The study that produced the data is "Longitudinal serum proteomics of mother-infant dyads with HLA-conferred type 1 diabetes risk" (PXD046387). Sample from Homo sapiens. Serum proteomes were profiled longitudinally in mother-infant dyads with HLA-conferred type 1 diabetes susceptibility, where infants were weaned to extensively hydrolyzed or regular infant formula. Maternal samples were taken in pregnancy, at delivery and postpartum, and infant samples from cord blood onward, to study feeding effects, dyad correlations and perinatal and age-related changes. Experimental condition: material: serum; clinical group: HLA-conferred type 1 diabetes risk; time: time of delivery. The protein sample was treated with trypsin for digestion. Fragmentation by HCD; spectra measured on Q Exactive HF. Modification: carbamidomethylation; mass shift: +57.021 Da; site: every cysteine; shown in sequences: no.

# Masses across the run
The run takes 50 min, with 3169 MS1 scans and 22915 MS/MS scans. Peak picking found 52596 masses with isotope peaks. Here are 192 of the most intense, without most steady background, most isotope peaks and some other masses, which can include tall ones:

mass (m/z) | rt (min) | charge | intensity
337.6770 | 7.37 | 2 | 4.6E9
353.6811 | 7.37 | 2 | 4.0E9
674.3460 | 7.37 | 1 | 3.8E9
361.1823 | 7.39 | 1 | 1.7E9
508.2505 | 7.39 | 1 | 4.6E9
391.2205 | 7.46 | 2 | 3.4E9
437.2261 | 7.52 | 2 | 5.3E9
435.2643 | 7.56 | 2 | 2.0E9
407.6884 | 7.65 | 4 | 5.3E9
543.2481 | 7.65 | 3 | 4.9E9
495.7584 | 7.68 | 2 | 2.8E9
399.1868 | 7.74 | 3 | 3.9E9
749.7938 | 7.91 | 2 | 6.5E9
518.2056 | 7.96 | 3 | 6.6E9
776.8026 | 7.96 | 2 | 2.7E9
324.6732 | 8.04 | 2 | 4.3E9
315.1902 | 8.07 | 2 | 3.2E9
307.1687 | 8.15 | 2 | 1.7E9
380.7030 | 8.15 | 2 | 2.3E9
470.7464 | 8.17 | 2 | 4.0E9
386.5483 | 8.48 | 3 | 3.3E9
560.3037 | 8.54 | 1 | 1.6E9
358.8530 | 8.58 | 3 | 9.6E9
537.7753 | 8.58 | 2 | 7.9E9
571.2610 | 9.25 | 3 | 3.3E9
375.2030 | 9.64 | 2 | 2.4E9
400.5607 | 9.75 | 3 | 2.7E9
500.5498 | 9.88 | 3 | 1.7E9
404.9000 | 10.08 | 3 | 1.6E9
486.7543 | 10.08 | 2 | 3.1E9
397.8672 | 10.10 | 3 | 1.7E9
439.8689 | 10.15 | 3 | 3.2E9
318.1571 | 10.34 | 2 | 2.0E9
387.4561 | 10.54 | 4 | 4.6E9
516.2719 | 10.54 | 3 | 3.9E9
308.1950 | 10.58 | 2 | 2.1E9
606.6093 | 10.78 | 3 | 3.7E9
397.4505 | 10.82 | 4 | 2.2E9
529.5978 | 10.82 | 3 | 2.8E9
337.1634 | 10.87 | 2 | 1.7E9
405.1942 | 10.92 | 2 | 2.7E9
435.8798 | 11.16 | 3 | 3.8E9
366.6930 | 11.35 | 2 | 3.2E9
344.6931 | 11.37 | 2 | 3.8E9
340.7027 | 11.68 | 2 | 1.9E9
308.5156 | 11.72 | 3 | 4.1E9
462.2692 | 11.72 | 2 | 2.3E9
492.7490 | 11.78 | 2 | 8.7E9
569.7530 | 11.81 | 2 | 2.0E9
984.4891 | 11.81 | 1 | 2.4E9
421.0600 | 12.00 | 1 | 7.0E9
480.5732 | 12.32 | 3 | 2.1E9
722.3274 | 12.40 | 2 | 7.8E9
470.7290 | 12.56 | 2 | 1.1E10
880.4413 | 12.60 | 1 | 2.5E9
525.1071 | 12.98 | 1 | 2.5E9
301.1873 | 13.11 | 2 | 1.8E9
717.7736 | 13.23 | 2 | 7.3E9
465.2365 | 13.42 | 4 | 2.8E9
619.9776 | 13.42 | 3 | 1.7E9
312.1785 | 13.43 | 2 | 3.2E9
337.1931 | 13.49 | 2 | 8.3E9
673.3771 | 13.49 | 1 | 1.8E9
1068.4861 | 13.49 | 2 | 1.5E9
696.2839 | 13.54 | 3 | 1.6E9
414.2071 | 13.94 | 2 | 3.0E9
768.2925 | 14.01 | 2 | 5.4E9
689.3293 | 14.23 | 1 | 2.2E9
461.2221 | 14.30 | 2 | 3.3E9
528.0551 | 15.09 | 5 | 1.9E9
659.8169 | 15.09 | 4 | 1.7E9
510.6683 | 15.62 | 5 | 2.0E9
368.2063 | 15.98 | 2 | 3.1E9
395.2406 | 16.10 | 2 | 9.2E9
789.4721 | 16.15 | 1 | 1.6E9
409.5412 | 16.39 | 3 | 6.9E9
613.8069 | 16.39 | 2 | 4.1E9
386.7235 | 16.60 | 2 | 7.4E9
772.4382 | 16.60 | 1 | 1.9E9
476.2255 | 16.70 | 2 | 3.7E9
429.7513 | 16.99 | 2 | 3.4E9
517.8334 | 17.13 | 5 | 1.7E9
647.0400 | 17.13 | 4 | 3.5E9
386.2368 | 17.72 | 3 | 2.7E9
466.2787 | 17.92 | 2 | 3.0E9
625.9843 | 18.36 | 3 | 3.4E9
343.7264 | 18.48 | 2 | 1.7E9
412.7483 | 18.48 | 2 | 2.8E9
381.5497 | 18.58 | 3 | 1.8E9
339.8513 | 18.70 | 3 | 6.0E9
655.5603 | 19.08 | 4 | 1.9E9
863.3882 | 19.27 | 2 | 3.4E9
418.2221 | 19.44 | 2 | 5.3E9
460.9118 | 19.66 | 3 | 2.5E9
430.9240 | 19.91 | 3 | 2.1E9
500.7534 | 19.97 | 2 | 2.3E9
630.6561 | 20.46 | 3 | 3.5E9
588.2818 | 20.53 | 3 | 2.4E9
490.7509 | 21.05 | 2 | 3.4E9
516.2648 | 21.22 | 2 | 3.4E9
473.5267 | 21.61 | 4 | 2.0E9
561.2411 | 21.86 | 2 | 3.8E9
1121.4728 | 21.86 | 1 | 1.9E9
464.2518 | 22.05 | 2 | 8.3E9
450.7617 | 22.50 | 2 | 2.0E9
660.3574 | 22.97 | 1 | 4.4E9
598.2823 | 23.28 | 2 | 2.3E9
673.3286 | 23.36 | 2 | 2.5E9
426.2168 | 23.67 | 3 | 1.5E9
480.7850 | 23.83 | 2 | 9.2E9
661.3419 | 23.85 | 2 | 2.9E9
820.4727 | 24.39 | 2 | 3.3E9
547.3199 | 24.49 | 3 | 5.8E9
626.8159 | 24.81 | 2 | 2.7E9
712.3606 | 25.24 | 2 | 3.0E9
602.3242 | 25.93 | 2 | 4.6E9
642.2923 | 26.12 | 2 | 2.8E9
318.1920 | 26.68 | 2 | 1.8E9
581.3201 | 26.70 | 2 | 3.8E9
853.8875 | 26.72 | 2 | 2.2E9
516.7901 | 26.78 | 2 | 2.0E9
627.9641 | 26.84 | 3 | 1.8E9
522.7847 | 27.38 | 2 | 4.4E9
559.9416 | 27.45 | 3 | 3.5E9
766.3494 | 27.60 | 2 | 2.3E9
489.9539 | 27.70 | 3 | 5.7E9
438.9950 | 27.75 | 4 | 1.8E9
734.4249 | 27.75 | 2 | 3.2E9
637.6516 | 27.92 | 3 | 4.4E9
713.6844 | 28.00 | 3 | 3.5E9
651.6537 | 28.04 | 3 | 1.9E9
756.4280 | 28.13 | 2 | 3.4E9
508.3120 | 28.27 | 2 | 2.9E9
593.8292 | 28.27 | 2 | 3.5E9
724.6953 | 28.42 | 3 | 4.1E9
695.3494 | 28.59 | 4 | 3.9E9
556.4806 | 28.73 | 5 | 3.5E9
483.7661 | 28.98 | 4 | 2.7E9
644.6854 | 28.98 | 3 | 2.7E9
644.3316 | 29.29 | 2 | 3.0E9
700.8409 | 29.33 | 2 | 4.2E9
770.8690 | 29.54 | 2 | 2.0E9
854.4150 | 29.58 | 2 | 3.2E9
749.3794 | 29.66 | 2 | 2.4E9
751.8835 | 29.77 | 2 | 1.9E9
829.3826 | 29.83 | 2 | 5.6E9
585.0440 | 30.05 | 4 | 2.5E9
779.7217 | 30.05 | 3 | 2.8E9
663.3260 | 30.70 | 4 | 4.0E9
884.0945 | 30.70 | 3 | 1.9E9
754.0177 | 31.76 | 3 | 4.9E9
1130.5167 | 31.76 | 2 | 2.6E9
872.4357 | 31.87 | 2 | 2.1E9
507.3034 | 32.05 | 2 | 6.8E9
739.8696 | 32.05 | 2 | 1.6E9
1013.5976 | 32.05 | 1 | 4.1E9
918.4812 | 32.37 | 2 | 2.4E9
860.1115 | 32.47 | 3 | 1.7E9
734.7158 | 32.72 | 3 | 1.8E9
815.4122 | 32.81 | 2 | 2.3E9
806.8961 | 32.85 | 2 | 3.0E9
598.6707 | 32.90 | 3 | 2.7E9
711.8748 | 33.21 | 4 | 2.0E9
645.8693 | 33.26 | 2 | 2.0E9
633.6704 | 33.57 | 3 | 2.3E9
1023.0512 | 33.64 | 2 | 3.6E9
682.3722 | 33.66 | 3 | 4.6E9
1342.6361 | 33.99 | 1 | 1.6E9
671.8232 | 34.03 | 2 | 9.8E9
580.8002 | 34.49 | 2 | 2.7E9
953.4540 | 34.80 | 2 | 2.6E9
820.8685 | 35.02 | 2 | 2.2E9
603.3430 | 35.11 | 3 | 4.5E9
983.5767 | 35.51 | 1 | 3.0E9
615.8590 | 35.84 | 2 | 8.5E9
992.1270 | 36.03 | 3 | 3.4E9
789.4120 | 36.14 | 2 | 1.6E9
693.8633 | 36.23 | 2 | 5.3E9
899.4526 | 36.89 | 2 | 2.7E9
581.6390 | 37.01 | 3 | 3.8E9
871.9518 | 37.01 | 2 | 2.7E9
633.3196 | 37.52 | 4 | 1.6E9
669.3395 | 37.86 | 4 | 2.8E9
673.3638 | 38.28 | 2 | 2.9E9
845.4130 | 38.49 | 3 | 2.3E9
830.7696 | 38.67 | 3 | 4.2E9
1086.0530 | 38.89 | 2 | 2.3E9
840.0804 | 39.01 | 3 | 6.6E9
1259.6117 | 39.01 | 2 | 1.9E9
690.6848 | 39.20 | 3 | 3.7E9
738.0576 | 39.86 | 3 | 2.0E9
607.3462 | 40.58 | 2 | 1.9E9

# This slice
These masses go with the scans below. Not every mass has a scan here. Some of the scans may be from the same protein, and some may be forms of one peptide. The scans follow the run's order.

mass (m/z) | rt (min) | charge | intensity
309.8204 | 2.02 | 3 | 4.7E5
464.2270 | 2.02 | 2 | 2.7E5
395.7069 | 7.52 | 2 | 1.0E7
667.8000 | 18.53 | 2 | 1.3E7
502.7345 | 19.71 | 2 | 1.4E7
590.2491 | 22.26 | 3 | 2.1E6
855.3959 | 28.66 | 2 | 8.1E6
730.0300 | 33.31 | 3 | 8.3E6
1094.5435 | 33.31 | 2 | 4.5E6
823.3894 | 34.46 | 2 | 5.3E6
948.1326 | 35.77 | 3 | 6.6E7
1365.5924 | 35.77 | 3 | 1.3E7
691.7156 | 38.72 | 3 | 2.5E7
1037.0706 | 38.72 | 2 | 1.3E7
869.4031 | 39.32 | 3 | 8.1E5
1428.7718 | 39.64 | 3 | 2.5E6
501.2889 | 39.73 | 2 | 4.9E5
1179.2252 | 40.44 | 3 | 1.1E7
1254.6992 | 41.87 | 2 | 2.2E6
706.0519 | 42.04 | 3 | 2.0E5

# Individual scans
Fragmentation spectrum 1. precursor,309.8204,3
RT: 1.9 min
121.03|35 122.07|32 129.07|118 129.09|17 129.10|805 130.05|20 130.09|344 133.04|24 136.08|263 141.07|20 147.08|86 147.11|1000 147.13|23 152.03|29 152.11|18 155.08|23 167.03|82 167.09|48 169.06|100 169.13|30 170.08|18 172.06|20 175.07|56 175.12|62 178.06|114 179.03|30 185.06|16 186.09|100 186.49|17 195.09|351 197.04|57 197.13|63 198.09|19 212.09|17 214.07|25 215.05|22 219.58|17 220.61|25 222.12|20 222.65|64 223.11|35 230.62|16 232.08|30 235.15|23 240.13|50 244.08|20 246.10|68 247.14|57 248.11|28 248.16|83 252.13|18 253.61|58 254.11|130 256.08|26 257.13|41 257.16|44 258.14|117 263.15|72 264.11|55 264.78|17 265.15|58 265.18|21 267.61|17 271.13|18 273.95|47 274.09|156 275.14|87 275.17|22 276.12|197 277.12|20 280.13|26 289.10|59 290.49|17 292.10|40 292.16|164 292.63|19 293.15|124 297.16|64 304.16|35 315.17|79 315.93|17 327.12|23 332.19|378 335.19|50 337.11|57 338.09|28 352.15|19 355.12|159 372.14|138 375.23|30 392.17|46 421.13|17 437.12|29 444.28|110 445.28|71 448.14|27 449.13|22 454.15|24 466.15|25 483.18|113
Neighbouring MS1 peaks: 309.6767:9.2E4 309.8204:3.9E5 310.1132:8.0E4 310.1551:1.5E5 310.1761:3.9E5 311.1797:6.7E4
Peak identities:
| m/z | ion |
|---|---|
| 147.11 | y1 +K |
| 275.17 | y2 +Q |
| 332.19 | y3 +G |
| 445.28 | y4 +L |
| 195.09 | b2 +GH |
| 355.12 | b3 +C |
| 178.06 | b3 2+ |
| 483.18 | b4 +Q |
| 129.10 | y1-H2O |
| 130.09 | y1-NH3 |
| 257.16 | y2-H2O |
| 258.14 | y2-NH3 |
| 315.17 | y3-NH3 |
| 337.11 | b3-H2O |
| 466.15 | b4-NH3 |
| 167.09 | a2 |
| 327.12 | a3 |
| 133.04 | Imm-C(cam) |
Possible identities:
#1 GHCQLGQK | 99%

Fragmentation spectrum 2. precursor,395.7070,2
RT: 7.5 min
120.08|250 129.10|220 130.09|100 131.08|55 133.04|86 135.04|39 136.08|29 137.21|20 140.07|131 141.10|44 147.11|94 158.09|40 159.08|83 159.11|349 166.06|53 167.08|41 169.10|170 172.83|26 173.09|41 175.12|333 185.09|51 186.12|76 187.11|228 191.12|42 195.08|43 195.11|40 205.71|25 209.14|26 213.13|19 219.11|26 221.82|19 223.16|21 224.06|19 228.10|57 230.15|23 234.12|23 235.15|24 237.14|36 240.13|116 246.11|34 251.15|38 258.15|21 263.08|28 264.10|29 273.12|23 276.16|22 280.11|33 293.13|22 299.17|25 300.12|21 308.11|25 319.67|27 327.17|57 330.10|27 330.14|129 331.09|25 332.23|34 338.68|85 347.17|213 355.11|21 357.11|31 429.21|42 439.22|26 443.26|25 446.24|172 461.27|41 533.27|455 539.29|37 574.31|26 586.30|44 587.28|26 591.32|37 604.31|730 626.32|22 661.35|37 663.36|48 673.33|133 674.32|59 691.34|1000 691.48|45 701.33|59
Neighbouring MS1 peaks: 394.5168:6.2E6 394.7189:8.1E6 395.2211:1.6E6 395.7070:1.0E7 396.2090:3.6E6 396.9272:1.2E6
Peak identities:
| m/z | ion |
|---|---|
| 175.12 | y1 +R |
| 347.17 | y3 +GD |
| 446.24 | y4 +V |
| 533.27 | y5 +S |
| 604.31 | y6 +A |
| 691.34 | y7 +S |
| 187.11 | b2 +VS |
| 258.15 | b3 +A |
| 158.09 | y1-NH3 |
| 273.12 | y2-NH3 |
| 330.14 | y3-NH3 |
| 429.21 | y4-NH3 |
| 586.30 | y6-H2O |
| 587.28 | y6-NH3 |
| 673.33 | y7-H2O |
| 169.10 | b2-H2O |
| 240.13 | b3-H2O |
| 327.17 | b4-H2O |
| 159.11 | a2 |
| 131.08 | int(SA-CO) |
| 159.08 | int(SA) |
| 228.10 | int(SAS-H2O) |
| 246.11 | int(SAS) |
Possible identities:
#1 VSASVGDR | 99%

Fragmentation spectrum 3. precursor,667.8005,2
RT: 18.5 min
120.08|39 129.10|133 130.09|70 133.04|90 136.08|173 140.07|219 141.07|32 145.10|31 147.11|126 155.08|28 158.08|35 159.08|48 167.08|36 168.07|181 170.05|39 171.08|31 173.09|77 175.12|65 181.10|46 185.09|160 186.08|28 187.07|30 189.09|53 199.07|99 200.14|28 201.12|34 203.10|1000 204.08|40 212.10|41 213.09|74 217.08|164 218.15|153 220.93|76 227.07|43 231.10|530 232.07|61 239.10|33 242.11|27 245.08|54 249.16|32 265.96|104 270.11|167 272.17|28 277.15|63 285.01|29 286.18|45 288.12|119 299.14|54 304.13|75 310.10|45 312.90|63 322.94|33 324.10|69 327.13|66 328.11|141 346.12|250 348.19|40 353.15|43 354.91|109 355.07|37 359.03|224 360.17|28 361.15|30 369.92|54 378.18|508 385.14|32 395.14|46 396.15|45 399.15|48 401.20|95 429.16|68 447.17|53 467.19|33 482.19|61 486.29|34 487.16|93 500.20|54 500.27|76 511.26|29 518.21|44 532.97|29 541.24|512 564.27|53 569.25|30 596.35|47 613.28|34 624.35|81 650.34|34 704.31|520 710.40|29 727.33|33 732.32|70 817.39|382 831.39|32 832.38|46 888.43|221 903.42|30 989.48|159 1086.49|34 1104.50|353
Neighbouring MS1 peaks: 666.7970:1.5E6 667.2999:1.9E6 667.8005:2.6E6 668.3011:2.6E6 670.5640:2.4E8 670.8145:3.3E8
Peak identities:
| m/z | ion |
|---|---|
| 147.11 | y1 +K |
| 218.15 | y2 +A |
| 378.18 | y3 +C |
| 541.24 | y4 +Y |
| 704.31 | y5 +Y |
| 817.39 | y6 +L |
| 888.43 | y7 +A |
| 989.48 | y8 +T |
| 1104.50 | y9 +D |
| 231.10 | b2 +TE |
| 346.12 | b3 +D |
| 447.17 | b4 +T |
| 518.21 | b5 +A |
| 129.10 | y1-H2O |
| 130.09 | y1-NH3 |
| 200.14 | y2-H2O |
| 201.12 | y2-NH3 |
| 360.17 | y3-H2O |
| 361.15 | y3-NH3 |
| 1086.49 | y9-H2O |
| 213.09 | b2-H2O |
| 328.11 | b3-H2O |
| 429.16 | b4-H2O |
| 500.20 | b5-H2O |
| 613.28 | b6-H2O |
| 203.10 | a2 |
| 145.10 | int(TA-CO) |
| 155.08 | int(TA-H2O) |
| 173.09 | int(TA) |
| 189.09 | int(DT-CO) |
| 199.07 | int(DT-H2O) |
| 204.08 | int(CA-CO) |
| 217.08 | int(DT) |
| 227.07 | int(ED-H2O) |
| 232.07 | int(CA) |
| 245.08 | int(ED) |
| 249.16 | int(LY-CO) |
| 270.11 | int(DTA-H2O) |
| 277.15 | int(LY) |
| 286.18 | int(TAL) |
| 288.12 | int(DTA) |
| 299.14 | int(YY-CO) |
| 324.10 | int(YC) |
| 327.13 | int(YY) |
| 348.19 | int(ALY) |
| 395.14 | int(YCA) |
| 401.20 | int(DTAL) |
| 487.16 | int(YYC) |
| 511.26 | int(ALYY) |
| 133.04 | Imm-C(cam) |
| 136.08 | Imm-Y |
Possible identities:
#1 TEDTALYYCAK | 99%

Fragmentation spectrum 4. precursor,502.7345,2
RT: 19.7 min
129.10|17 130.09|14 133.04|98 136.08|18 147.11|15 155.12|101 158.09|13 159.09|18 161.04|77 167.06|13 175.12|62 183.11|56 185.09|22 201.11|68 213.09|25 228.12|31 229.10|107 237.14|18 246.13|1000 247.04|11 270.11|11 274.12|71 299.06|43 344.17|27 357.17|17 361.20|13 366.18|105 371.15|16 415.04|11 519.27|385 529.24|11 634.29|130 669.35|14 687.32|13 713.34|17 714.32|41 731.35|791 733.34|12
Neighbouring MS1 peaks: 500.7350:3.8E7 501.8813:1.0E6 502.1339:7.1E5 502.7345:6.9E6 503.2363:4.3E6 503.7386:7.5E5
Peak identities:
| m/z | ion |
|---|---|
| 175.12 | y1 +R |
| 361.20 | y2 +W |
| 519.27 | y4 +GT |
| 634.29 | y5 +D |
| 731.35 | y6 +P |
| 366.18 | y6 2+ |
| 274.12 | b2 +CL |
| 158.09 | y1-NH3 |
| 344.17 | y2-NH3 |
| 713.34 | y6-H2O |
| 714.32 | y6-NH3 |
| 357.17 | y6-H2O 2+ |
| 133.04 | a1 |
| 246.13 | a2 |
| 185.09 | int(PD-CO) |
| 213.09 | int(PD) |
| 270.11 | int(PDG) |
| 371.15 | int(PDGT) |
| 159.09 | Imm-W |
Possible identities:
#1 CLPDGTWR | 99%

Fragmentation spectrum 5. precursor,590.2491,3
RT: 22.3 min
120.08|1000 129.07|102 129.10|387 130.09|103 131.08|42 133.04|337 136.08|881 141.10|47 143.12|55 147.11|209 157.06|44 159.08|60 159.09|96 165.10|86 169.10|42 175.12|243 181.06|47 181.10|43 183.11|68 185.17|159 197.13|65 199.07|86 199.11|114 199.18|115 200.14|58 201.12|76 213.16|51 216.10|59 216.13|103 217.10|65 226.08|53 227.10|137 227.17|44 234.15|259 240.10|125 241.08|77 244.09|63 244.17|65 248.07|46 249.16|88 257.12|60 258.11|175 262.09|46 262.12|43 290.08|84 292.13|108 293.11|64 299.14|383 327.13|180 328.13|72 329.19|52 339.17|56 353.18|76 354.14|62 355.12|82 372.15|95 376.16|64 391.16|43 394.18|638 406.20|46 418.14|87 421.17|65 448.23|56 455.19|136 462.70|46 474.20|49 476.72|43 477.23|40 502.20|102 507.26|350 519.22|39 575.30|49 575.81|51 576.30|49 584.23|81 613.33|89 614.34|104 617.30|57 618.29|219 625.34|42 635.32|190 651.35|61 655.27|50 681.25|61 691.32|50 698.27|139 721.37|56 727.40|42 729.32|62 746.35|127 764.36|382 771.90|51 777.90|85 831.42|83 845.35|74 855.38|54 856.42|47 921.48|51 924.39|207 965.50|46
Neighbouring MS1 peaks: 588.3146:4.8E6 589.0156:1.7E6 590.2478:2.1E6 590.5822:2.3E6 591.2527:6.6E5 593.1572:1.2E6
Peak identities:
| m/z | ion |
|---|---|
| 147.11 | y1 +K |
| 234.15 | y2 +S |
| 394.18 | y3 +C |
| 507.26 | y4 +I |
| 635.32 | y5 +Q |
| 764.36 | y6 +E |
| 924.39 | y7 +C |
| 462.70 | y7 2+ |
| 327.13 | b2 +YY |
| 455.19 | b3 +Q |
| 584.23 | b4 +E |
| 698.27 | b5 +N |
| 845.35 | b6 +F |
| 129.10 | y1-H2O |
| 130.09 | y1-NH3 |
| 216.13 | y2-H2O |
| 376.16 | y3-H2O |
| 617.30 | y5-H2O |
| 618.29 | y5-NH3 |
| 746.35 | y6-H2O |
| 681.25 | b5-NH3 |
| 299.14 | a2 |
| 216.10 | int(EN-CO) |
| 226.08 | int(EN-H2O) |
| 240.10 | int(QE-H2O) |
| 244.09 | int(EN) |
| 248.07 | int(CS) |
| 258.11 | int(QE) |
| 262.09 | int(CE-CO) |
| 262.12 | int(NF) |
| 290.08 | int(CE) |
| 292.13 | int(YQ) |
| 354.14 | int(QEN-H2O) |
| 372.15 | int(QEN) |
| 391.16 | int(ENF) |
| 418.14 | int(CEQ) |
| 421.17 | int(YQE) |
| 519.22 | int(QENF) |
| 120.08 | Imm-F |
| 133.04 | Imm-C(cam) |
| 136.08 | Imm-Y |
Possible identities:
#1 YYQENFCEQICSK | 99%

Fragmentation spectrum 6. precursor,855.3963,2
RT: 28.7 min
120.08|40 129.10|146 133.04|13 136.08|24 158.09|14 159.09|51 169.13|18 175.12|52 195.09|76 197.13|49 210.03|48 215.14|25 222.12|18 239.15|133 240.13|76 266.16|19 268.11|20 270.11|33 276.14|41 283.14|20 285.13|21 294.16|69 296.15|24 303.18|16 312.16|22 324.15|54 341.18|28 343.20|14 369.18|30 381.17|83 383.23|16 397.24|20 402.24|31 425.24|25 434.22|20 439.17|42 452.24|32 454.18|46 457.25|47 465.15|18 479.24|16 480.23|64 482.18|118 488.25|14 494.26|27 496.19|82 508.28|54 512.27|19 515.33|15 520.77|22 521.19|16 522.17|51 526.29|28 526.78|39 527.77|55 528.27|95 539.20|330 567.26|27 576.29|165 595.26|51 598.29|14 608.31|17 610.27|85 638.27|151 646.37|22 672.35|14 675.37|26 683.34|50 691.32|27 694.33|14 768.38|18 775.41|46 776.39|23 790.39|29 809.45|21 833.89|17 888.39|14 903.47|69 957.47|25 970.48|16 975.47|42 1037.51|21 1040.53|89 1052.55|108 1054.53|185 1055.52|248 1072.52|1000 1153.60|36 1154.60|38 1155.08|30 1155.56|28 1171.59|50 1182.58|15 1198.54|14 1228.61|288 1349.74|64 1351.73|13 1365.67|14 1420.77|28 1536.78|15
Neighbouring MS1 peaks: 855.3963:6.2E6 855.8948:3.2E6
Peak identities:
| m/z | ion |
|---|---|
| 175.12 | y1 +R |
| 303.18 | y3 +AG |
| 434.22 | y4 +M |
| 576.29 | y6 +AA |
| 691.32 | y7 +D |
| 790.39 | y8 +V |
| 975.47 | y10 +GQ |
| 1072.52 | y11 +P |
| 1171.59 | y12 +V |
| 1228.61 | y13 +G |
| 1365.67 | y14 +H |
| 683.34 | y14 2+ |
| 482.18 | b3 +[Carbamyl]-DWH |
| 539.20 | b4 +G |
| 638.27 | b5 +V |
| 158.09 | y1-NH3 |
| 479.24 | y10-H2O 2+ |
| 521.19 | b4-H2O |
| 454.18 | a3 |
| 610.27 | a5 |
| 169.13 | int(VP-CO) |
| 195.09 | int(HG) |
| 197.13 | int(VP) |
| 283.14 | int(PGQ) |
| 294.16 | int(HGV) |
| 296.15 | int(WH-CO) |
| 324.15 | int(WH) |
| 381.17 | int(WHG) |
| 480.23 | int(WHGV) |
| 159.09 | Imm-W |
Possible identities:
#1 [Carbamyl]-DWHGVPGQVDAAMAGR | 85%
#2 something else | 15%

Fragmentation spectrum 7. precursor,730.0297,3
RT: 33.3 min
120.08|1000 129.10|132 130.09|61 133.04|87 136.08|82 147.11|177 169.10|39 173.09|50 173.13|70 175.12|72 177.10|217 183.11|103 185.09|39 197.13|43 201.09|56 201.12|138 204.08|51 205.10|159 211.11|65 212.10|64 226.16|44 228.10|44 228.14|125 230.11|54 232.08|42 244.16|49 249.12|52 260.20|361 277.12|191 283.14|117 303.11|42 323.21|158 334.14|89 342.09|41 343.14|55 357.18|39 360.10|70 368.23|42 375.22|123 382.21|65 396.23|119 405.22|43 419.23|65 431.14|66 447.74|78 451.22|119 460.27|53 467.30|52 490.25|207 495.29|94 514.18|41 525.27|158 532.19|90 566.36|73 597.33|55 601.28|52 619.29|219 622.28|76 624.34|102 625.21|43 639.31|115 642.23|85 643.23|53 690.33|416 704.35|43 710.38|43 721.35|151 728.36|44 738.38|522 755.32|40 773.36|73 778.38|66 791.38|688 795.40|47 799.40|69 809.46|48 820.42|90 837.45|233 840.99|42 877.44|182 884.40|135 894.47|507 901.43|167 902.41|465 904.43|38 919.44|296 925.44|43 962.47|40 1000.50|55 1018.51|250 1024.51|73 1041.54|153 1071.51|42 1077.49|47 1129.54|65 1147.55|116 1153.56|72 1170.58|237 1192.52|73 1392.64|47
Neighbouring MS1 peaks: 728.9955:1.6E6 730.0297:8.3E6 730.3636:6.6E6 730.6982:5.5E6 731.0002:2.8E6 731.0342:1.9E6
Peak identities:
| m/z | ion |
|---|---|
| 147.11 | y1 +K |
| 260.20 | y2 +L |
| 375.22 | y3 +D |
| 490.25 | y4 +D |
| 619.29 | y5 +E |
| 690.33 | y6 +A |
| 791.38 | y7 +T |
| 919.44 | y8 +Q |
| 1018.51 | y9 +V |
| 1147.55 | y10 +E |
| 197.13 | b2 +VP |
| 382.21 | b4 +AN |
| 495.29 | b5 +L |
| 624.34 | b6 +E |
| 738.38 | b7 +N |
| 837.45 | b8 +V |
| 894.47 | b9 +G |
| 1041.54 | b10 +F |
| 1170.58 | b11 +E |
| 129.10 | y1-H2O |
| 130.09 | y1-NH3 |
| 601.28 | y5-H2O |
| 773.36 | y7-H2O |
| 901.43 | y8-H2O |
| 902.41 | y8-NH3 |
| 451.22 | y8-H2O 2+ |
| 1000.50 | y9-H2O |
| 1129.54 | y10-H2O |
| 721.35 | b7-NH3 |
| 820.42 | b8-NH3 |
| 877.44 | b9-NH3 |
| 1024.51 | b10-NH3 |
| 1153.56 | b11-NH3 |
| 467.30 | a5 |
| 710.38 | a7 |
| 169.10 | int(PA) |
| 173.09 | int(TA) |
| 177.10 | int(GF-CO) |
| 201.09 | int(AE) |
| 205.10 | int(GF) |
| 212.10 | int(QT-H2O) |
| 228.14 | int(NL) |
| 230.11 | int(QT) |
| 249.12 | int(FE-CO) |
| 277.12 | int(FE) |
| 283.14 | int(PAN) |
| 334.14 | int(GFE) |
| 342.09 | int(EDD-H2O) |
| 357.18 | int(NLE) |
| 360.10 | int(EDD) |
| 396.23 | int(PANL) |
| 431.14 | int(AEDD) |
| 525.27 | int(PANLE) |
| 639.31 | int(PANLEN) |
| 120.08 | Imm-F |
Possible identities:
#1 VPANLENVGFEVQTAEDDLK | 98%

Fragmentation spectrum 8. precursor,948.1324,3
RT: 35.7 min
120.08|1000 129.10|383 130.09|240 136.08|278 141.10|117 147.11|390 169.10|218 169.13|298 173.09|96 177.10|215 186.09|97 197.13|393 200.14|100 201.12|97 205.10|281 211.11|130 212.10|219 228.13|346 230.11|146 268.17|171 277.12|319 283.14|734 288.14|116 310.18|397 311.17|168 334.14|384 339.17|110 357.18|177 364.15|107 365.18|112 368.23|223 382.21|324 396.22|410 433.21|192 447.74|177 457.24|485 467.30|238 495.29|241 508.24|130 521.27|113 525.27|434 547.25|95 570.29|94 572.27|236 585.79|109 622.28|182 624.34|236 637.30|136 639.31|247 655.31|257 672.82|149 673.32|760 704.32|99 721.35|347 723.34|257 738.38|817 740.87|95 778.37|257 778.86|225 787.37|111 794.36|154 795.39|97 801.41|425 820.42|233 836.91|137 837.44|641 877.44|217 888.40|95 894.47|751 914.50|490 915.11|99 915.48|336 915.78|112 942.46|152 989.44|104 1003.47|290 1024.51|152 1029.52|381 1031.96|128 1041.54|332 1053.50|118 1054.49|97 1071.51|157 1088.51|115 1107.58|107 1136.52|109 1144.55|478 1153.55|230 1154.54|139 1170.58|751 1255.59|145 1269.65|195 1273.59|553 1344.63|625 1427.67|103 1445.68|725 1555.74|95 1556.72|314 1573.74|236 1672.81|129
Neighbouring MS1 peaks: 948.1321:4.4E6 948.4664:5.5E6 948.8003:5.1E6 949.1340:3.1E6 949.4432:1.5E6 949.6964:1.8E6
Peak identities:
| m/z | ion |
|---|---|
| 147.11 | y1 +K |
| 310.18 | y2 +Y |
| 457.24 | y3 +F |
| 572.27 | y4 +D |
| 673.32 | y5 +T |
| 801.41 | y6 +K |
| 914.50 | y7 +L |
| 1029.52 | y8 +D |
| 1144.55 | y9 +D |
| 1273.59 | y10 +E |
| 637.30 | y10 2+ |
| 1344.63 | y11 +A |
| 672.82 | y11 2+ |
| 1445.68 | y12 +T |
| 723.34 | y12 2+ |
| 1573.74 | y13 +Q |
| 787.37 | y13 2+ |
| 1672.81 | y14 +V |
| 836.91 | y14 2+ |
| 1003.47 | y17 2+ +GFE |
| 915.78 | y24 3+ |
| 197.13 | b2 +PV |
| 268.17 | b3 +A |
| 382.21 | b4 +N |
| 495.29 | b5 +L |
| 624.34 | b6 +E |
| 738.38 | b7 +N |
| 837.44 | b8 +V |
| 894.47 | b9 +G |
| 1041.54 | b10 +F |
| 1170.58 | b11 +E |
| 1269.65 | b12 +V |
| 129.10 | y1-H2O |
| 130.09 | y1-NH3 |
| 655.31 | y5-H2O |
| 1255.59 | y10-H2O |
| 1427.67 | y12-H2O |
| 1555.74 | y13-H2O |
| 1556.72 | y13-NH3 |
| 778.37 | y13-H2O 2+ |
| 778.86 | y13-NH3 2+ |
| 365.18 | b4-NH3 |
| 721.35 | b7-NH3 |
| 820.42 | b8-NH3 |
| 877.44 | b9-NH3 |
| 1024.51 | b10-NH3 |
| 1153.55 | b11-NH3 |
| 169.13 | a2 |
| 467.30 | a5 |
| 173.09 | int(TA) |
| 177.10 | int(GF-CO) |
| 186.09 | int(AN) |
| 200.14 | int(NL-CO) |
| 205.10 | int(GF) |
| 212.10 | int(QT-H2O) |
| 228.13 | int(NL) |
| 230.11 | int(QT) |
| 277.12 | int(FE) |
| 334.14 | int(GFE) |
| 339.17 | int(NLE-H2O) |
| 357.18 | int(NLE) |
| 364.15 | int(TDF) |
| 433.21 | int(VGFE) |
| 120.08 | Imm-F |
| 136.08 | Imm-Y |
Possible identities:
#1 PVANLENVGFEVQTAEDDLKTDFYK | 70%
#2 something else | 30%

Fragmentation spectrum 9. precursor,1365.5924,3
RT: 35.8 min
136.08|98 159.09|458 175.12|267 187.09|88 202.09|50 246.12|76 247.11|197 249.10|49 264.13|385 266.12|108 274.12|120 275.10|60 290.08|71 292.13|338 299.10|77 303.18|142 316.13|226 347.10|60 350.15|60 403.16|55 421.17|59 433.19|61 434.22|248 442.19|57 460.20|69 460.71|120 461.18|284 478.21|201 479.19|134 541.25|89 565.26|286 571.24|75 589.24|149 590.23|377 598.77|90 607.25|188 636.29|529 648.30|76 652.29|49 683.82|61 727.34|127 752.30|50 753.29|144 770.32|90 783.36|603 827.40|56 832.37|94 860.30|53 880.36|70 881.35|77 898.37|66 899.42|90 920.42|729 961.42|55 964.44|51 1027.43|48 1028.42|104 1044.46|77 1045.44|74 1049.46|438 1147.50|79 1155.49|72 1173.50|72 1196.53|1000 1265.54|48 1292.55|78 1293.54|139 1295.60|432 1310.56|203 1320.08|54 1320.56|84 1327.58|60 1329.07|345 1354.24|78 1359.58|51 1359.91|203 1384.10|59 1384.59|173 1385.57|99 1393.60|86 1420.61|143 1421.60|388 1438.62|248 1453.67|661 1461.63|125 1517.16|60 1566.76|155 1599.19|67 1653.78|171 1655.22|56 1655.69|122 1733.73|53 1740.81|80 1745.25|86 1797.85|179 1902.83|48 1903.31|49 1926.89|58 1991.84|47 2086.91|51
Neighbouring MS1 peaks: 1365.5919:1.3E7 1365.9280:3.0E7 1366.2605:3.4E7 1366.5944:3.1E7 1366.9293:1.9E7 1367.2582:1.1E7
Peak identities:
| m/z | ion |
|---|---|
| 175.12 | y1 +R |
| 303.18 | y2 +Q |
| 434.22 | y3 +M |
| 565.26 | y4 +M |
| 636.29 | y5 +A |
| 783.36 | y6 +F |
| 920.42 | y7 +H |
| 460.71 | y7 2+ |
| 1049.46 | y8 +E |
| 1196.53 | y9 +F |
| 598.77 | y9 2+ |
| 1295.60 | y10 +V |
| 648.30 | y10 2+ |
| 683.82 | y11 2+ +A |
| 1453.67 | y12 +S |
| 727.34 | y12 2+ |
| 1566.76 | y13 +L |
| 1653.78 | y14 +S |
| 827.40 | y14 2+ |
| 1740.81 | y15 +S |
| 1797.85 | y16 +G |
| 899.42 | y16 2+ |
| 1926.89 | y17 +E |
| 2086.91 | y18 +C |
| 1329.07 | y23 2+ |
| 1461.63 | y25 2+ +HQ |
| 1599.19 | y27 2+ +FQ |
| 292.13 | b2 +QY |
| 478.21 | b3 +W |
| 607.25 | b4 +E |
| 770.32 | b5 +Y |
| 898.37 | b6 +Q |
| 1045.44 | b7 +F |
| 1173.50 | b8 +Q |
| 1310.56 | b9 +H |
| 1438.62 | b10 +Q |
| 1320.08 | y23-H2O 2+ |
| 1320.56 | y23-NH3 2+ |
| 1384.10 | y24-H2O 2+ |
| 1384.59 | y24-NH3 2+ |
| 1517.16 | y26-NH3 2+ |
| 274.12 | b2-H2O |
| 275.10 | b2-NH3 |
| 460.20 | b3-H2O |
| 461.18 | b3-NH3 |
| 589.24 | b4-H2O |
| 590.23 | b4-NH3 |
| 752.30 | b5-H2O |
| 753.29 | b5-NH3 |
| 880.36 | b6-H2O |
| 881.35 | b6-NH3 |
| 1027.43 | b7-H2O |
| 1028.42 | b7-NH3 |
| 1155.49 | b8-H2O |
| 1292.55 | b9-H2O |
| 1293.54 | b9-NH3 |
| 1420.61 | b10-H2O |
| 1421.60 | b10-NH3 |
| 1733.73 | b13-NH3 |
| 1991.84 | b15-NH3 |
| 264.13 | a2 |
| 1359.58 | parent-H2O 3+ |
| 1359.91 | parent-NH3 3+ |
| 266.12 | int(QH) |
| 290.08 | int(EC) |
| 316.13 | int(WE) |
| 347.10 | int(CEG) |
| 350.15 | int(YW) |
| 403.16 | int(EYQ-H2O) |
| 421.17 | int(EYQ) |
| 442.19 | int(PSQE) |
| 479.19 | int(YWE) |
| 541.25 | int(QFQH) |
| 571.24 | int(PSQEE) |
| 136.08 | Imm-Y |
| 159.09 | Imm-W |
Possible identities:
#1 QYWEYQFQHQPSQEECEGSSLSAVFEHFAMMQR | 99%

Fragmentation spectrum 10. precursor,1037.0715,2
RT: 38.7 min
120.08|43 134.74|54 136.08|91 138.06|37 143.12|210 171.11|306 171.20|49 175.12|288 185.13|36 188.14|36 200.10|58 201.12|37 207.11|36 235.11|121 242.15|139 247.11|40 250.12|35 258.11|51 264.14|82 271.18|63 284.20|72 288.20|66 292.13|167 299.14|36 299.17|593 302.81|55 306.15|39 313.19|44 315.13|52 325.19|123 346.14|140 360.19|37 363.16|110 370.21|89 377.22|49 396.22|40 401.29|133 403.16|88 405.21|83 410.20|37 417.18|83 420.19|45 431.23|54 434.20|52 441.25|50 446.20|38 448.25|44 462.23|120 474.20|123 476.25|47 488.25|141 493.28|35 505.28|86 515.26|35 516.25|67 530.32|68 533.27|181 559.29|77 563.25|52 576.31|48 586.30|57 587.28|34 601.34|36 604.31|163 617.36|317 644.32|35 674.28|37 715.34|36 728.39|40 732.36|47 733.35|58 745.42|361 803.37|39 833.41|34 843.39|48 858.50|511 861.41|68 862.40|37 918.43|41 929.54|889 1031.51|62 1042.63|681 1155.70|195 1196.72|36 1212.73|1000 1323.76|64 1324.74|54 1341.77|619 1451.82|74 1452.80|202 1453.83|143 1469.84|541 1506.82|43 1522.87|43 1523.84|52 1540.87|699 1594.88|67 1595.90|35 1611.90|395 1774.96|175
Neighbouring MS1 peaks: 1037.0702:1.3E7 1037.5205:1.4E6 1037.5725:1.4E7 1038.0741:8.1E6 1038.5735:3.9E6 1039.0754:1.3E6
Peak identities:
| m/z | ion |
|---|---|
| 175.12 | y1 +R |
| 288.20 | y2 +L |
| 401.29 | y3 +L |
| 617.36 | y5 +SE |
| 745.42 | y6 +Q |
| 858.50 | y7 +L |
| 929.54 | y8 +A |
| 1042.63 | y9 +L |
| 1212.73 | y11 +GL |
| 1341.77 | y12 +E |
| 1469.84 | y13 +Q |
| 1540.87 | y14 +A |
| 1611.90 | y15 +A |
| 1774.96 | y16 +Y |
| 171.11 | b2 +GL |
| 299.17 | b3 +Q |
| 462.23 | b4 +Y |
| 533.27 | b5 +A |
| 604.31 | b6 +A |
| 732.36 | b7 +Q |
| 861.41 | b8 +E |
| 918.43 | b9 +G |
| 1031.51 | b10 +L |
| 728.39 | y6-NH3 |
| 1323.76 | y12-H2O |
| 1324.74 | y12-NH3 |
| 1451.82 | y13-H2O |
| 1452.80 | y13-NH3 |
| 1522.87 | y14-H2O |
| 1523.84 | y14-NH3 |
| 1594.88 | y15-NH3 |
| 515.26 | b5-H2O |
| 516.25 | b5-NH3 |
| 586.30 | b6-H2O |
| 587.28 | b6-NH3 |
| 715.34 | b7-NH3 |
| 843.39 | b8-H2O |
| 143.12 | a2 |
| 271.18 | a3 |
| 505.28 | a5 |
| 576.31 | a6 |
| 833.41 | a8 |
| 185.13 | int(LA) |
| 200.10 | int(AQ) |
| 207.11 | int(YA-CO) |
| 235.11 | int(YA) |
| 242.15 | int(LQ) |
| 258.11 | int(QE) |
| 264.14 | int(QY-CO) |
| 284.20 | int(GLL) |
| 292.13 | int(QY) |
| 306.15 | int(YAA) |
| 313.19 | int(ALQ) |
| 315.13 | int(QEG) |
| 363.16 | int(QYA) |
| 405.21 | int(LQY) |
| 476.25 | int(LQYA) |
| 136.08 | Imm-Y |
Possible identities:
#1 GLQYAAQEGLLALQSELLR | 99%

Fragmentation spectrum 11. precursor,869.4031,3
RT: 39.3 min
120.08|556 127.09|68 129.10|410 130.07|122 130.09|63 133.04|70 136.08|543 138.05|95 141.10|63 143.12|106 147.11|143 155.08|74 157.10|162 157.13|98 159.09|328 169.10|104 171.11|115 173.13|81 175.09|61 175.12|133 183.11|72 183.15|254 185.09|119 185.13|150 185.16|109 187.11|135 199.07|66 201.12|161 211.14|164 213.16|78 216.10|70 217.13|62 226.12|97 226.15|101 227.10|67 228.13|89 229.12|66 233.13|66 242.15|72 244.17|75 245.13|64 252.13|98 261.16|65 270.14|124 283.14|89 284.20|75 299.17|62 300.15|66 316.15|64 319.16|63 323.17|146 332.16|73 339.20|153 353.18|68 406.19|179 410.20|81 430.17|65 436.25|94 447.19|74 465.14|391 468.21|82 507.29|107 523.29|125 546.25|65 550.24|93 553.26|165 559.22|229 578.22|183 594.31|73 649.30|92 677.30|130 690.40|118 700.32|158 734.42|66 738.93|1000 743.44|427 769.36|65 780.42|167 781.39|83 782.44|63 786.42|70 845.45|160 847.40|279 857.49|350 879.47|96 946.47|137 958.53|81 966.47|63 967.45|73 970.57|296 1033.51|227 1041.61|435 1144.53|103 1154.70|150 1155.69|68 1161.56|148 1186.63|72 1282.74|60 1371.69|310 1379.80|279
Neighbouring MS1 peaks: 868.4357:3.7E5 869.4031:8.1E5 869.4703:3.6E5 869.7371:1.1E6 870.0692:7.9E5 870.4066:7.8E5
Peak identities:
| m/z | ion |
|---|---|
| 147.11 | y1 +K |
| 319.16 | y3 +GD |
| 406.19 | y4 +S |
| 553.26 | y5 +F |
| 700.32 | y6 +F |
| 847.40 | y7 +F |
| 946.47 | y8 +V |
| 1033.51 | y9 +S |
| 1161.56 | y10 +Q |
| 1371.69 | y12 +PI |
| 465.14 | b3 +MDW[Dioxidation] |
| 578.22 | b4 +L |
| 677.30 | b5 +V |
| 129.10 | y1-H2O |
| 130.09 | y1-NH3 |
| 1144.53 | y10-NH3 |
| 550.24 | a4 |
| 649.30 | a5 |
| 252.13 | int(PAT-H2O) |
| 270.14 | int(PAT) |
| 339.20 | int(PIQ) |
| 430.17 | int(PATC) |
| 447.19 | int(DW[Dioxidation]L) |
| 546.25 | int(DW[Dioxidation]LV) |
| 559.22 | int(PATCE) |
| 120.08 | Imm-F |
| 133.04 | Imm-C(cam) |
| 159.09 | Imm-W |
Possible identities:
#1 MDW[Dioxidation]LVPATCEPIQSVFFFSGDK | 80%
#2 M[Dioxidation]DWLVPATCEPIQSVFFFSGDK | 5%
These differ only in where the modification sits.

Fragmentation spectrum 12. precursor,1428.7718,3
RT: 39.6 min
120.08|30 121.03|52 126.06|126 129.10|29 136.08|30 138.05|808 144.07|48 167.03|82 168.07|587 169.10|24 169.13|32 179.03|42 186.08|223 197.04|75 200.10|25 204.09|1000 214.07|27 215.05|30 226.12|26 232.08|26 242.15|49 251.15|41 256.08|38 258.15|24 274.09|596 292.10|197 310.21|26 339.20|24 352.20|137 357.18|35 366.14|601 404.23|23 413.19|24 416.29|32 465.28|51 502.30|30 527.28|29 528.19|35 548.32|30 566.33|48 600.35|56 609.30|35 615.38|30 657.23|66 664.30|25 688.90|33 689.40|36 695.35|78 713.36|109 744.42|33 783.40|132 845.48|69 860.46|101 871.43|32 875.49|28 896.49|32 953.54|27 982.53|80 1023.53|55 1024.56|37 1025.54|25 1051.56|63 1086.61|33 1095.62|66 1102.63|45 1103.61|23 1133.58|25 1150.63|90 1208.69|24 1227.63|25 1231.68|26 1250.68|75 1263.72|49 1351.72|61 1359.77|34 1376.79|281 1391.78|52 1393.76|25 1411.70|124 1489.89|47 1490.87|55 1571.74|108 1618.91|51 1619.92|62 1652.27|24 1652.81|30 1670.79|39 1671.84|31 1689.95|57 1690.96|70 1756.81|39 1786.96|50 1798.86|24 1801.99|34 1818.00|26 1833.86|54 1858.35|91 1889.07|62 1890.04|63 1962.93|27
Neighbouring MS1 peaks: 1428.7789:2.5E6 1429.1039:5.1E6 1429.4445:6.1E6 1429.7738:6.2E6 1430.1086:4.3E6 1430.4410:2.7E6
Peak identities:
| m/z | ion |
|---|---|
| 502.30 | y4 |
| 615.38 | y5 +L |
| 744.42 | y6 +E |
| 845.48 | y7 +T |
| 982.53 | y8 +H |
| 1095.62 | y9 +L |
| 548.32 | y9 2+ |
| 1208.69 | y10 +I |
| 1376.79 | y12 +PA |
| 688.90 | y12 2+ |
| 1489.89 | y13 +L |
| 1618.91 | y14 +E |
| 1689.95 | y15 +A |
| 1818.00 | y16 +Q |
| 1889.07 | y17 +A |
| 352.20 | b3 +TIH |
| 465.28 | b4 +L |
| 566.33 | b5 +T |
| 713.36 | b6 +M[Oxidation] |
| 1051.56 | b9 +PQL |
| 1150.63 | b10 +V |
| 1263.72 | b11 +L |
| 1391.78 | b12 +Q |
| 129.10 | y1-H2O |
| 258.15 | y2-NH3 |
| 1359.77 | y12-NH3 |
| 695.35 | b6-H2O |
| 1133.58 | b20-NH3 2+ |
| 136.08 | Imm-Y |
| 689.40 | y12 2+ isotope |
| 1619.92 | y14 isotope |
| 1690.96 | y15 isotope |
Possible identities:
#1 TIHLTM[Oxidation]PQLVLQGSYDLQDLLAQAELPAILHTELNLQK | 99%

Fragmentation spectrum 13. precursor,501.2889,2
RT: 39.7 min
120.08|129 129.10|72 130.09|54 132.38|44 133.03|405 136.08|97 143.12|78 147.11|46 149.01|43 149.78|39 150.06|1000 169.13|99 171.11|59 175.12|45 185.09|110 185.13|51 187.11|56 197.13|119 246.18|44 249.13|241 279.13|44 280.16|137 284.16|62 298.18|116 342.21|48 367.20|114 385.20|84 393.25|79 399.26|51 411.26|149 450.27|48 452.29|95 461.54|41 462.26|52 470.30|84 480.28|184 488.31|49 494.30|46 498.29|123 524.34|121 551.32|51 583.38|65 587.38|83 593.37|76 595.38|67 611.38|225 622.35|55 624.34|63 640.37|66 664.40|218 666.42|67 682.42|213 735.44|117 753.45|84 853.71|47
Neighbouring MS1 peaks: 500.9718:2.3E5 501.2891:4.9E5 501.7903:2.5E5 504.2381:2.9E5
Peak identities:
| m/z | ion |
|---|---|
| 150.06 | y1 +M |
| 249.13 | y2 +V |
| 185.09 | b2 +SP |
| 284.16 | b3 +V |
| 385.20 | b4 +T |
| 498.29 | b5 +L |
| 611.38 | b6 +L |
| 682.42 | b7 +A |
| 753.45 | b8 +A |
| 367.20 | b4-H2O |
| 480.28 | b5-H2O |
| 593.37 | b6-H2O |
| 664.40 | b7-H2O |
| 735.44 | b8-H2O |
| 470.30 | a5 |
| 583.38 | a6 |
| 143.12 | int(AV-CO) |
| 169.13 | int(PV-CO) |
| 171.11 | int(AV) |
| 185.13 | int(LA) |
| 197.13 | int(PV) |
| 280.16 | int(PVT-H2O) |
| 298.18 | int(PVT) |
| 399.26 | int(TLLA) |
| 411.26 | int(PVTL) |
| 524.34 | int(PVTLL) |
| 595.38 | int(PVTLLA) |
Possible identities:
#1 SPVTLLAAVM | 99%

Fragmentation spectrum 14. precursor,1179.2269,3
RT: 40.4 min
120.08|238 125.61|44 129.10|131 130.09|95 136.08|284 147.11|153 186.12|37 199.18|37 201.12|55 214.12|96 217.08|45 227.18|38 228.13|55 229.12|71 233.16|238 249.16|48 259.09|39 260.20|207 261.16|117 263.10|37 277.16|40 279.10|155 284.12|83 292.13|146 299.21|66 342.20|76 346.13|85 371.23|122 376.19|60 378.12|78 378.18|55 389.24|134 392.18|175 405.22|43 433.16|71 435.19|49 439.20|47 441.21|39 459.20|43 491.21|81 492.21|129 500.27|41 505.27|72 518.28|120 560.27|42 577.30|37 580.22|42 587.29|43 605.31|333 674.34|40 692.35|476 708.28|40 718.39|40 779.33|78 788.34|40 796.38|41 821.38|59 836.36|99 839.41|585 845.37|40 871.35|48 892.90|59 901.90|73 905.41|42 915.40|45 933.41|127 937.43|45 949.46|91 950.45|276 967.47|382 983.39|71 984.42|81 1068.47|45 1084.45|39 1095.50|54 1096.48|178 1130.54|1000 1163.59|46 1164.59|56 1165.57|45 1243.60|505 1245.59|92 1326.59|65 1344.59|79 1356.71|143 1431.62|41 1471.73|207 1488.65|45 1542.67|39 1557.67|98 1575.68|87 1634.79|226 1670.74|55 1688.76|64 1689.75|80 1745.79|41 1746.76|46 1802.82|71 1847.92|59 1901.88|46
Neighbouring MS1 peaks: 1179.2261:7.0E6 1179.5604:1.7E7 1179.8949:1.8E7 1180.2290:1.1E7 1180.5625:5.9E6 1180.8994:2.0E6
Peak identities:
| m/z | ion |
|---|---|
| 147.11 | y1 +K |
| 260.20 | y2 +L |
| 389.24 | y3 +E |
| 518.28 | y4 +E |
| 605.31 | y5 +S |
| 692.35 | y6 +S |
| 839.41 | y7 +F |
| 967.47 | y8 +Q |
| 1130.54 | y9 +Y |
| 1243.60 | y10 +L |
| 1356.71 | y11 +L |
| 1471.73 | y12 +D |
| 1634.79 | y13 +Y |
| 1847.92 | y16 +GGV |
| 261.16 | b2 +IF |
| 376.19 | b3 +D |
| 491.21 | b4 +D |
| 933.41 | b8 |
| 1096.48 | b9 +Y |
| 1344.59 | b11 +FT |
| 1431.62 | b12 +S |
| 1488.65 | b13 +G |
| 1575.68 | b14 +S |
| 788.34 | b14 2+ |
| 1688.76 | b15 +L |
| 1745.79 | b16 +G |
| 1802.82 | b17 +G |
| 901.90 | b17 2+ |
| 1901.88 | b18 +V |
| 129.10 | y1-H2O |
| 130.09 | y1-NH3 |
| 371.23 | y3-H2O |
| 500.27 | y4-H2O |
| 674.34 | y6-H2O |
| 949.46 | y8-H2O |
| 950.45 | y8-NH3 |
| 915.40 | b8-H2O |
| 1326.59 | b11-H2O |
| 1557.67 | b14-H2O |
| 779.33 | b14-H2O 2+ |
| 1670.74 | b15-H2O |
| 892.90 | b17-H2O 2+ |
| 233.16 | a2 |
| 905.41 | a8 |
| 1068.47 | a9 |
| 199.18 | int(LL-CO) |
| 201.12 | int(SL) |
| 214.12 | int(GGV) |
| 217.08 | int(SE) |
| 227.18 | int(LL) |
| 228.13 | int(LGG) |
| 229.12 | int(DL) |
| 249.16 | int(LY-CO) |
| 263.10 | int(FD) |
| 277.16 | int(LY) |
| 279.10 | int(YD) |
| 292.13 | int(YQ) |
| 342.20 | int(DLL) |
| 346.13 | int(SEE) |
| 392.18 | int(YDL) |
| 405.22 | int(LYQ) |
| 433.16 | int(SSEE) |
| 435.19 | int(GVYD) |
| 439.20 | int(YQF) |
| 459.20 | int(GTHY) |
| 505.27 | int(YDLL) |
| 120.08 | Imm-F |
| 136.08 | Imm-Y |
Possible identities:
#1 IFDDFGTHYFTSGSLGGVYDLLYQFSSEELK | 99%

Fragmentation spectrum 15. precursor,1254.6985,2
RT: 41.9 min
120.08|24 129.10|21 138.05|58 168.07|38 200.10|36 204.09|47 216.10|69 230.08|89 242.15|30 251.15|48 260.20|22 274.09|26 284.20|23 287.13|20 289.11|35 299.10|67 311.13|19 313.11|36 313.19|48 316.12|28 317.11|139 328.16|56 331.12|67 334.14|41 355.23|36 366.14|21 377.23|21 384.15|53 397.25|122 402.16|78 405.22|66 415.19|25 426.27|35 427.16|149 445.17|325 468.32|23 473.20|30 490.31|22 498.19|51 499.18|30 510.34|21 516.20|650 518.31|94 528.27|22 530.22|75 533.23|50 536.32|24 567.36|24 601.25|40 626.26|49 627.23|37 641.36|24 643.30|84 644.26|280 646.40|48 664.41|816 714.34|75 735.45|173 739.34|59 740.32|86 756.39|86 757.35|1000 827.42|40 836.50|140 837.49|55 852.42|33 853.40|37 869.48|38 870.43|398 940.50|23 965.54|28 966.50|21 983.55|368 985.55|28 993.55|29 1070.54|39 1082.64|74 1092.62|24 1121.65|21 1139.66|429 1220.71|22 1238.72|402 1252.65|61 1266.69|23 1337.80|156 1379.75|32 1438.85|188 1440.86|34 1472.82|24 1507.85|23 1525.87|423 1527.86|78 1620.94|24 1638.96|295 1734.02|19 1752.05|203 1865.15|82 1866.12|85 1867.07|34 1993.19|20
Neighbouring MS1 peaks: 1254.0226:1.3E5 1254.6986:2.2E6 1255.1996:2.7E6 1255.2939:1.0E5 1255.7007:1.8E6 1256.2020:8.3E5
Peak identities:
| m/z | ion |
|---|---|
| 260.20 | y2 +LK |
| 397.25 | y3 +H |
| 510.34 | y4 +L |
| 567.36 | y5 +G |
| 664.41 | y6 +P |
| 735.45 | y7 +A |
| 836.50 | y8 +T |
| 1082.64 | y10 +VF |
| 1139.66 | y11 +G |
| 1238.72 | y12 +V |
| 1337.80 | y13 +V |
| 1438.85 | y14 +T |
| 1525.87 | y15 +S |
| 1638.96 | y16 +L |
| 1752.05 | y17 +L |
| 1993.19 | y19 +QL |
| 230.08 | b2 +[Carbamyl]-AD |
| 317.11 | b3 +S |
| 445.17 | b4 +Q |
| 516.20 | b5 +A |
| 644.26 | b6 +Q |
| 757.35 | b7 +L |
| 870.43 | b8 +L |
| 1070.54 | b10 +LS |
| 129.10 | y1-H2O |
| 1121.65 | y11-H2O |
| 1220.71 | y12-H2O |
| 1507.85 | y15-H2O |
| 1620.94 | y16-H2O |
| 1734.02 | y17-H2O |
| 299.10 | b3-H2O |
| 427.16 | b4-H2O |
| 498.19 | b5-H2O |
| 499.18 | b5-NH3 |
| 626.26 | b6-H2O |
| 627.23 | b6-NH3 |
| 739.34 | b7-H2O |
| 740.32 | b7-NH3 |
| 852.42 | b8-H2O |
| 853.40 | b8-NH3 |
| 1252.65 | b12-H2O |
| 289.11 | a3 |
| 200.10 | int(QA) |
| 216.10 | int(SQ) |
| 242.15 | int(QL) |
| 251.15 | int(LH) |
| 287.13 | int(SQA) |
| 313.11 | int(DSQ-H2O) |
| 313.19 | int(AQL) |
| 328.16 | int(QAQ) |
| 331.12 | int(DSQ) |
| 355.23 | int(QLL) |
| 402.16 | int(DSQA) |
| 405.22 | int(PGLH) |
| 415.19 | int(SQAQ) |
| 468.32 | int(QLLL) |
| 518.31 | int(PGLHL) |
| 120.08 | Imm-F |
Possible identities:
#1 [Carbamyl]-ADSQAQLLLSTVVGVFTAPGLHLK | 80%
#2 something else | 20%

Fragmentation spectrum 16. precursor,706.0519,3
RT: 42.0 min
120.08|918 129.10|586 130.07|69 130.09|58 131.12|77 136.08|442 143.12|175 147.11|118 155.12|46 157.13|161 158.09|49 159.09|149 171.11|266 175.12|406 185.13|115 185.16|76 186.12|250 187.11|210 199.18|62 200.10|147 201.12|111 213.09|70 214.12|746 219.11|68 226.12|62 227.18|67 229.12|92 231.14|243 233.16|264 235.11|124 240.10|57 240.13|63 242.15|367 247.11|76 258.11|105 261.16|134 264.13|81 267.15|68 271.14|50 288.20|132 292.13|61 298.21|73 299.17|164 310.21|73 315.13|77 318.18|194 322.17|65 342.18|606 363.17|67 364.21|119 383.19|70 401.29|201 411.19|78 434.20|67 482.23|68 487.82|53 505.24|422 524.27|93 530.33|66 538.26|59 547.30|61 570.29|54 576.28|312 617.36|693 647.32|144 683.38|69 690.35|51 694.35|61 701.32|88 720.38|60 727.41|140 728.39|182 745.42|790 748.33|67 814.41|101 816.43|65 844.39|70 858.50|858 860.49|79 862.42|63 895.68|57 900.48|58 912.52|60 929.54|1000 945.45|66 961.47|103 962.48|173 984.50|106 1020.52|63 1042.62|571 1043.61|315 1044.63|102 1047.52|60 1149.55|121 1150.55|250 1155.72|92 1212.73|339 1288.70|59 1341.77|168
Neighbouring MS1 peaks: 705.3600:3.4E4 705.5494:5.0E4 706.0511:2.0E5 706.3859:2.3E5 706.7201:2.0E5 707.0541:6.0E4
Relative to scan 10, the neutral mass is about 43.01 Da heavier. The peaks in common include scan 10's y3, y5, y6, y7, y8, y9, y11 and y12. Shifted by that mass: scan 10's b2 to 214.12, b3 to 342.18, b4 to 505.24, b5 to 576.28, b6 to 647.32.
Peak identities:
| m/z | ion |
|---|---|
| 175.12 | y1 +R |
| 288.20 | y2 +L |
| 401.29 | y3 +L |
| 530.33 | y4 +E |
| 617.36 | y5 +S |
| 745.42 | y6 +Q |
| 858.50 | y7 +L |
| 929.54 | y8 +A |
| 1042.62 | y9 +L |
| 1155.72 | y10 +L |
| 1212.73 | y11 +G |
| 1341.77 | y12 +E |
| 214.12 | b2 +[Carbamyl]-GL |
| 342.18 | b3 +Q |
| 505.24 | b4 +Y |
| 576.28 | b5 +A |
| 647.32 | b6 +A |
| 158.09 | y1-NH3 |
| 727.41 | y6-H2O |
| 728.39 | y6-NH3 |
| 364.21 | y6-H2O 2+ |
| 912.52 | y8-NH3 |
| 186.12 | a2 |
| 143.12 | int(GL-CO) |
| 157.13 | int(LA-CO) |
| 171.11 | int(GL) |
| 185.13 | int(LA) |
| 199.18 | int(LL-CO) |
| 200.10 | int(AQ) |
| 227.18 | int(LL) |
| 235.11 | int(YA) |
| 242.15 | int(LQ) |
| 258.11 | int(QE) |
| 264.13 | int(QY-CO) |
| 271.14 | int(AAQ) |
| 292.13 | int(QY) |
| 298.21 | int(LLA) |
| 315.13 | int(QEG) |
| 363.17 | int(QYA) |
| 434.20 | int(QYAA) |
| 136.08 | Imm-Y |
Possible identities:
#1 [Carbamyl]-GLQYAAQEGLLALQSELLR | 90%

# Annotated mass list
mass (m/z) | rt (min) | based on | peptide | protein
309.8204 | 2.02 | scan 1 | GHCQLGQK | C6
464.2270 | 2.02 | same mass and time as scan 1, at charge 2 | GHCQLGQK | C6
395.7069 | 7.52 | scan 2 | VSASVGDR | IGKV1D-12 (or a close relative)
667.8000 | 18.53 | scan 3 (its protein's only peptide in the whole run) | TEDTALYYCAK | IGHV3-43 (rests on one peptide)
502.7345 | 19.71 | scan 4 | CLPDGTWR | C6
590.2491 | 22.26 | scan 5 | YYQENFCEQICSK | C6
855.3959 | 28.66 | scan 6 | [Carbamyl]-DWHGVPGQVDAAMAGR | VTN
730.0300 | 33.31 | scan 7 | VPANLENVGFEVQTAEDDLK | C6
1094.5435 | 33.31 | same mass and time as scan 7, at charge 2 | VPANLENVGFEVQTAEDDLK | C6
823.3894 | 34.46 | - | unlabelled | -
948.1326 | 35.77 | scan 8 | PVANLENVGFEVQTAEDDLKTDFYK (uncertain) | -
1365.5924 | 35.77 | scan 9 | QYWEYQFQHQPSQEECEGSSLSAVFEHFAMMQR | VTN
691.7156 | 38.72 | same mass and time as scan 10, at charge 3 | GLQYAAQEGLLALQSELLR | LBP
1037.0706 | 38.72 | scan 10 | GLQYAAQEGLLALQSELLR | LBP
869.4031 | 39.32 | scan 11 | MDW[Dioxidation]LVPATCEPIQSVFFFSGDK (site uncertain) | VTN
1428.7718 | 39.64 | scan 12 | TIHLTM[Oxidation]PQLVLQGSYDLQDLLAQAELPAILHTELNLQK | AGT
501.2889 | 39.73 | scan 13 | SPVTLLAAVM | LBP
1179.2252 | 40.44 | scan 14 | IFDDFGTHYFTSGSLGGVYDLLYQFSSEELK | C6
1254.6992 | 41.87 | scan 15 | [Carbamyl]-ADSQAQLLLSTVVGVFTAPGLHLK (uncertain) | AGT, if the peptide is right
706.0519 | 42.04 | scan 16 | [Carbamyl]-GLQYAAQEGLLALQSELLR | LBP

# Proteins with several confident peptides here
- Scans 1, 4, 5, 7 and 14: 5 peptides of Complement component C6 (C6, P13671). These scans cover residues 55-67, 232-251, 357-387, 686-693 and 771-778 of its 934 residues.
- Scans 6, 9 and 11: 3 peptides of Vitronectin (VTN, P04004). These scans cover residues 278-310, 338-353 and 422-443 of its 478 residues.
- Scans 10, 13 and 16: 2 peptides of Lipopolysaccharide-binding protein (LBP, P18428). These scans cover residues 38-56 and 258-267 of its 481 residues.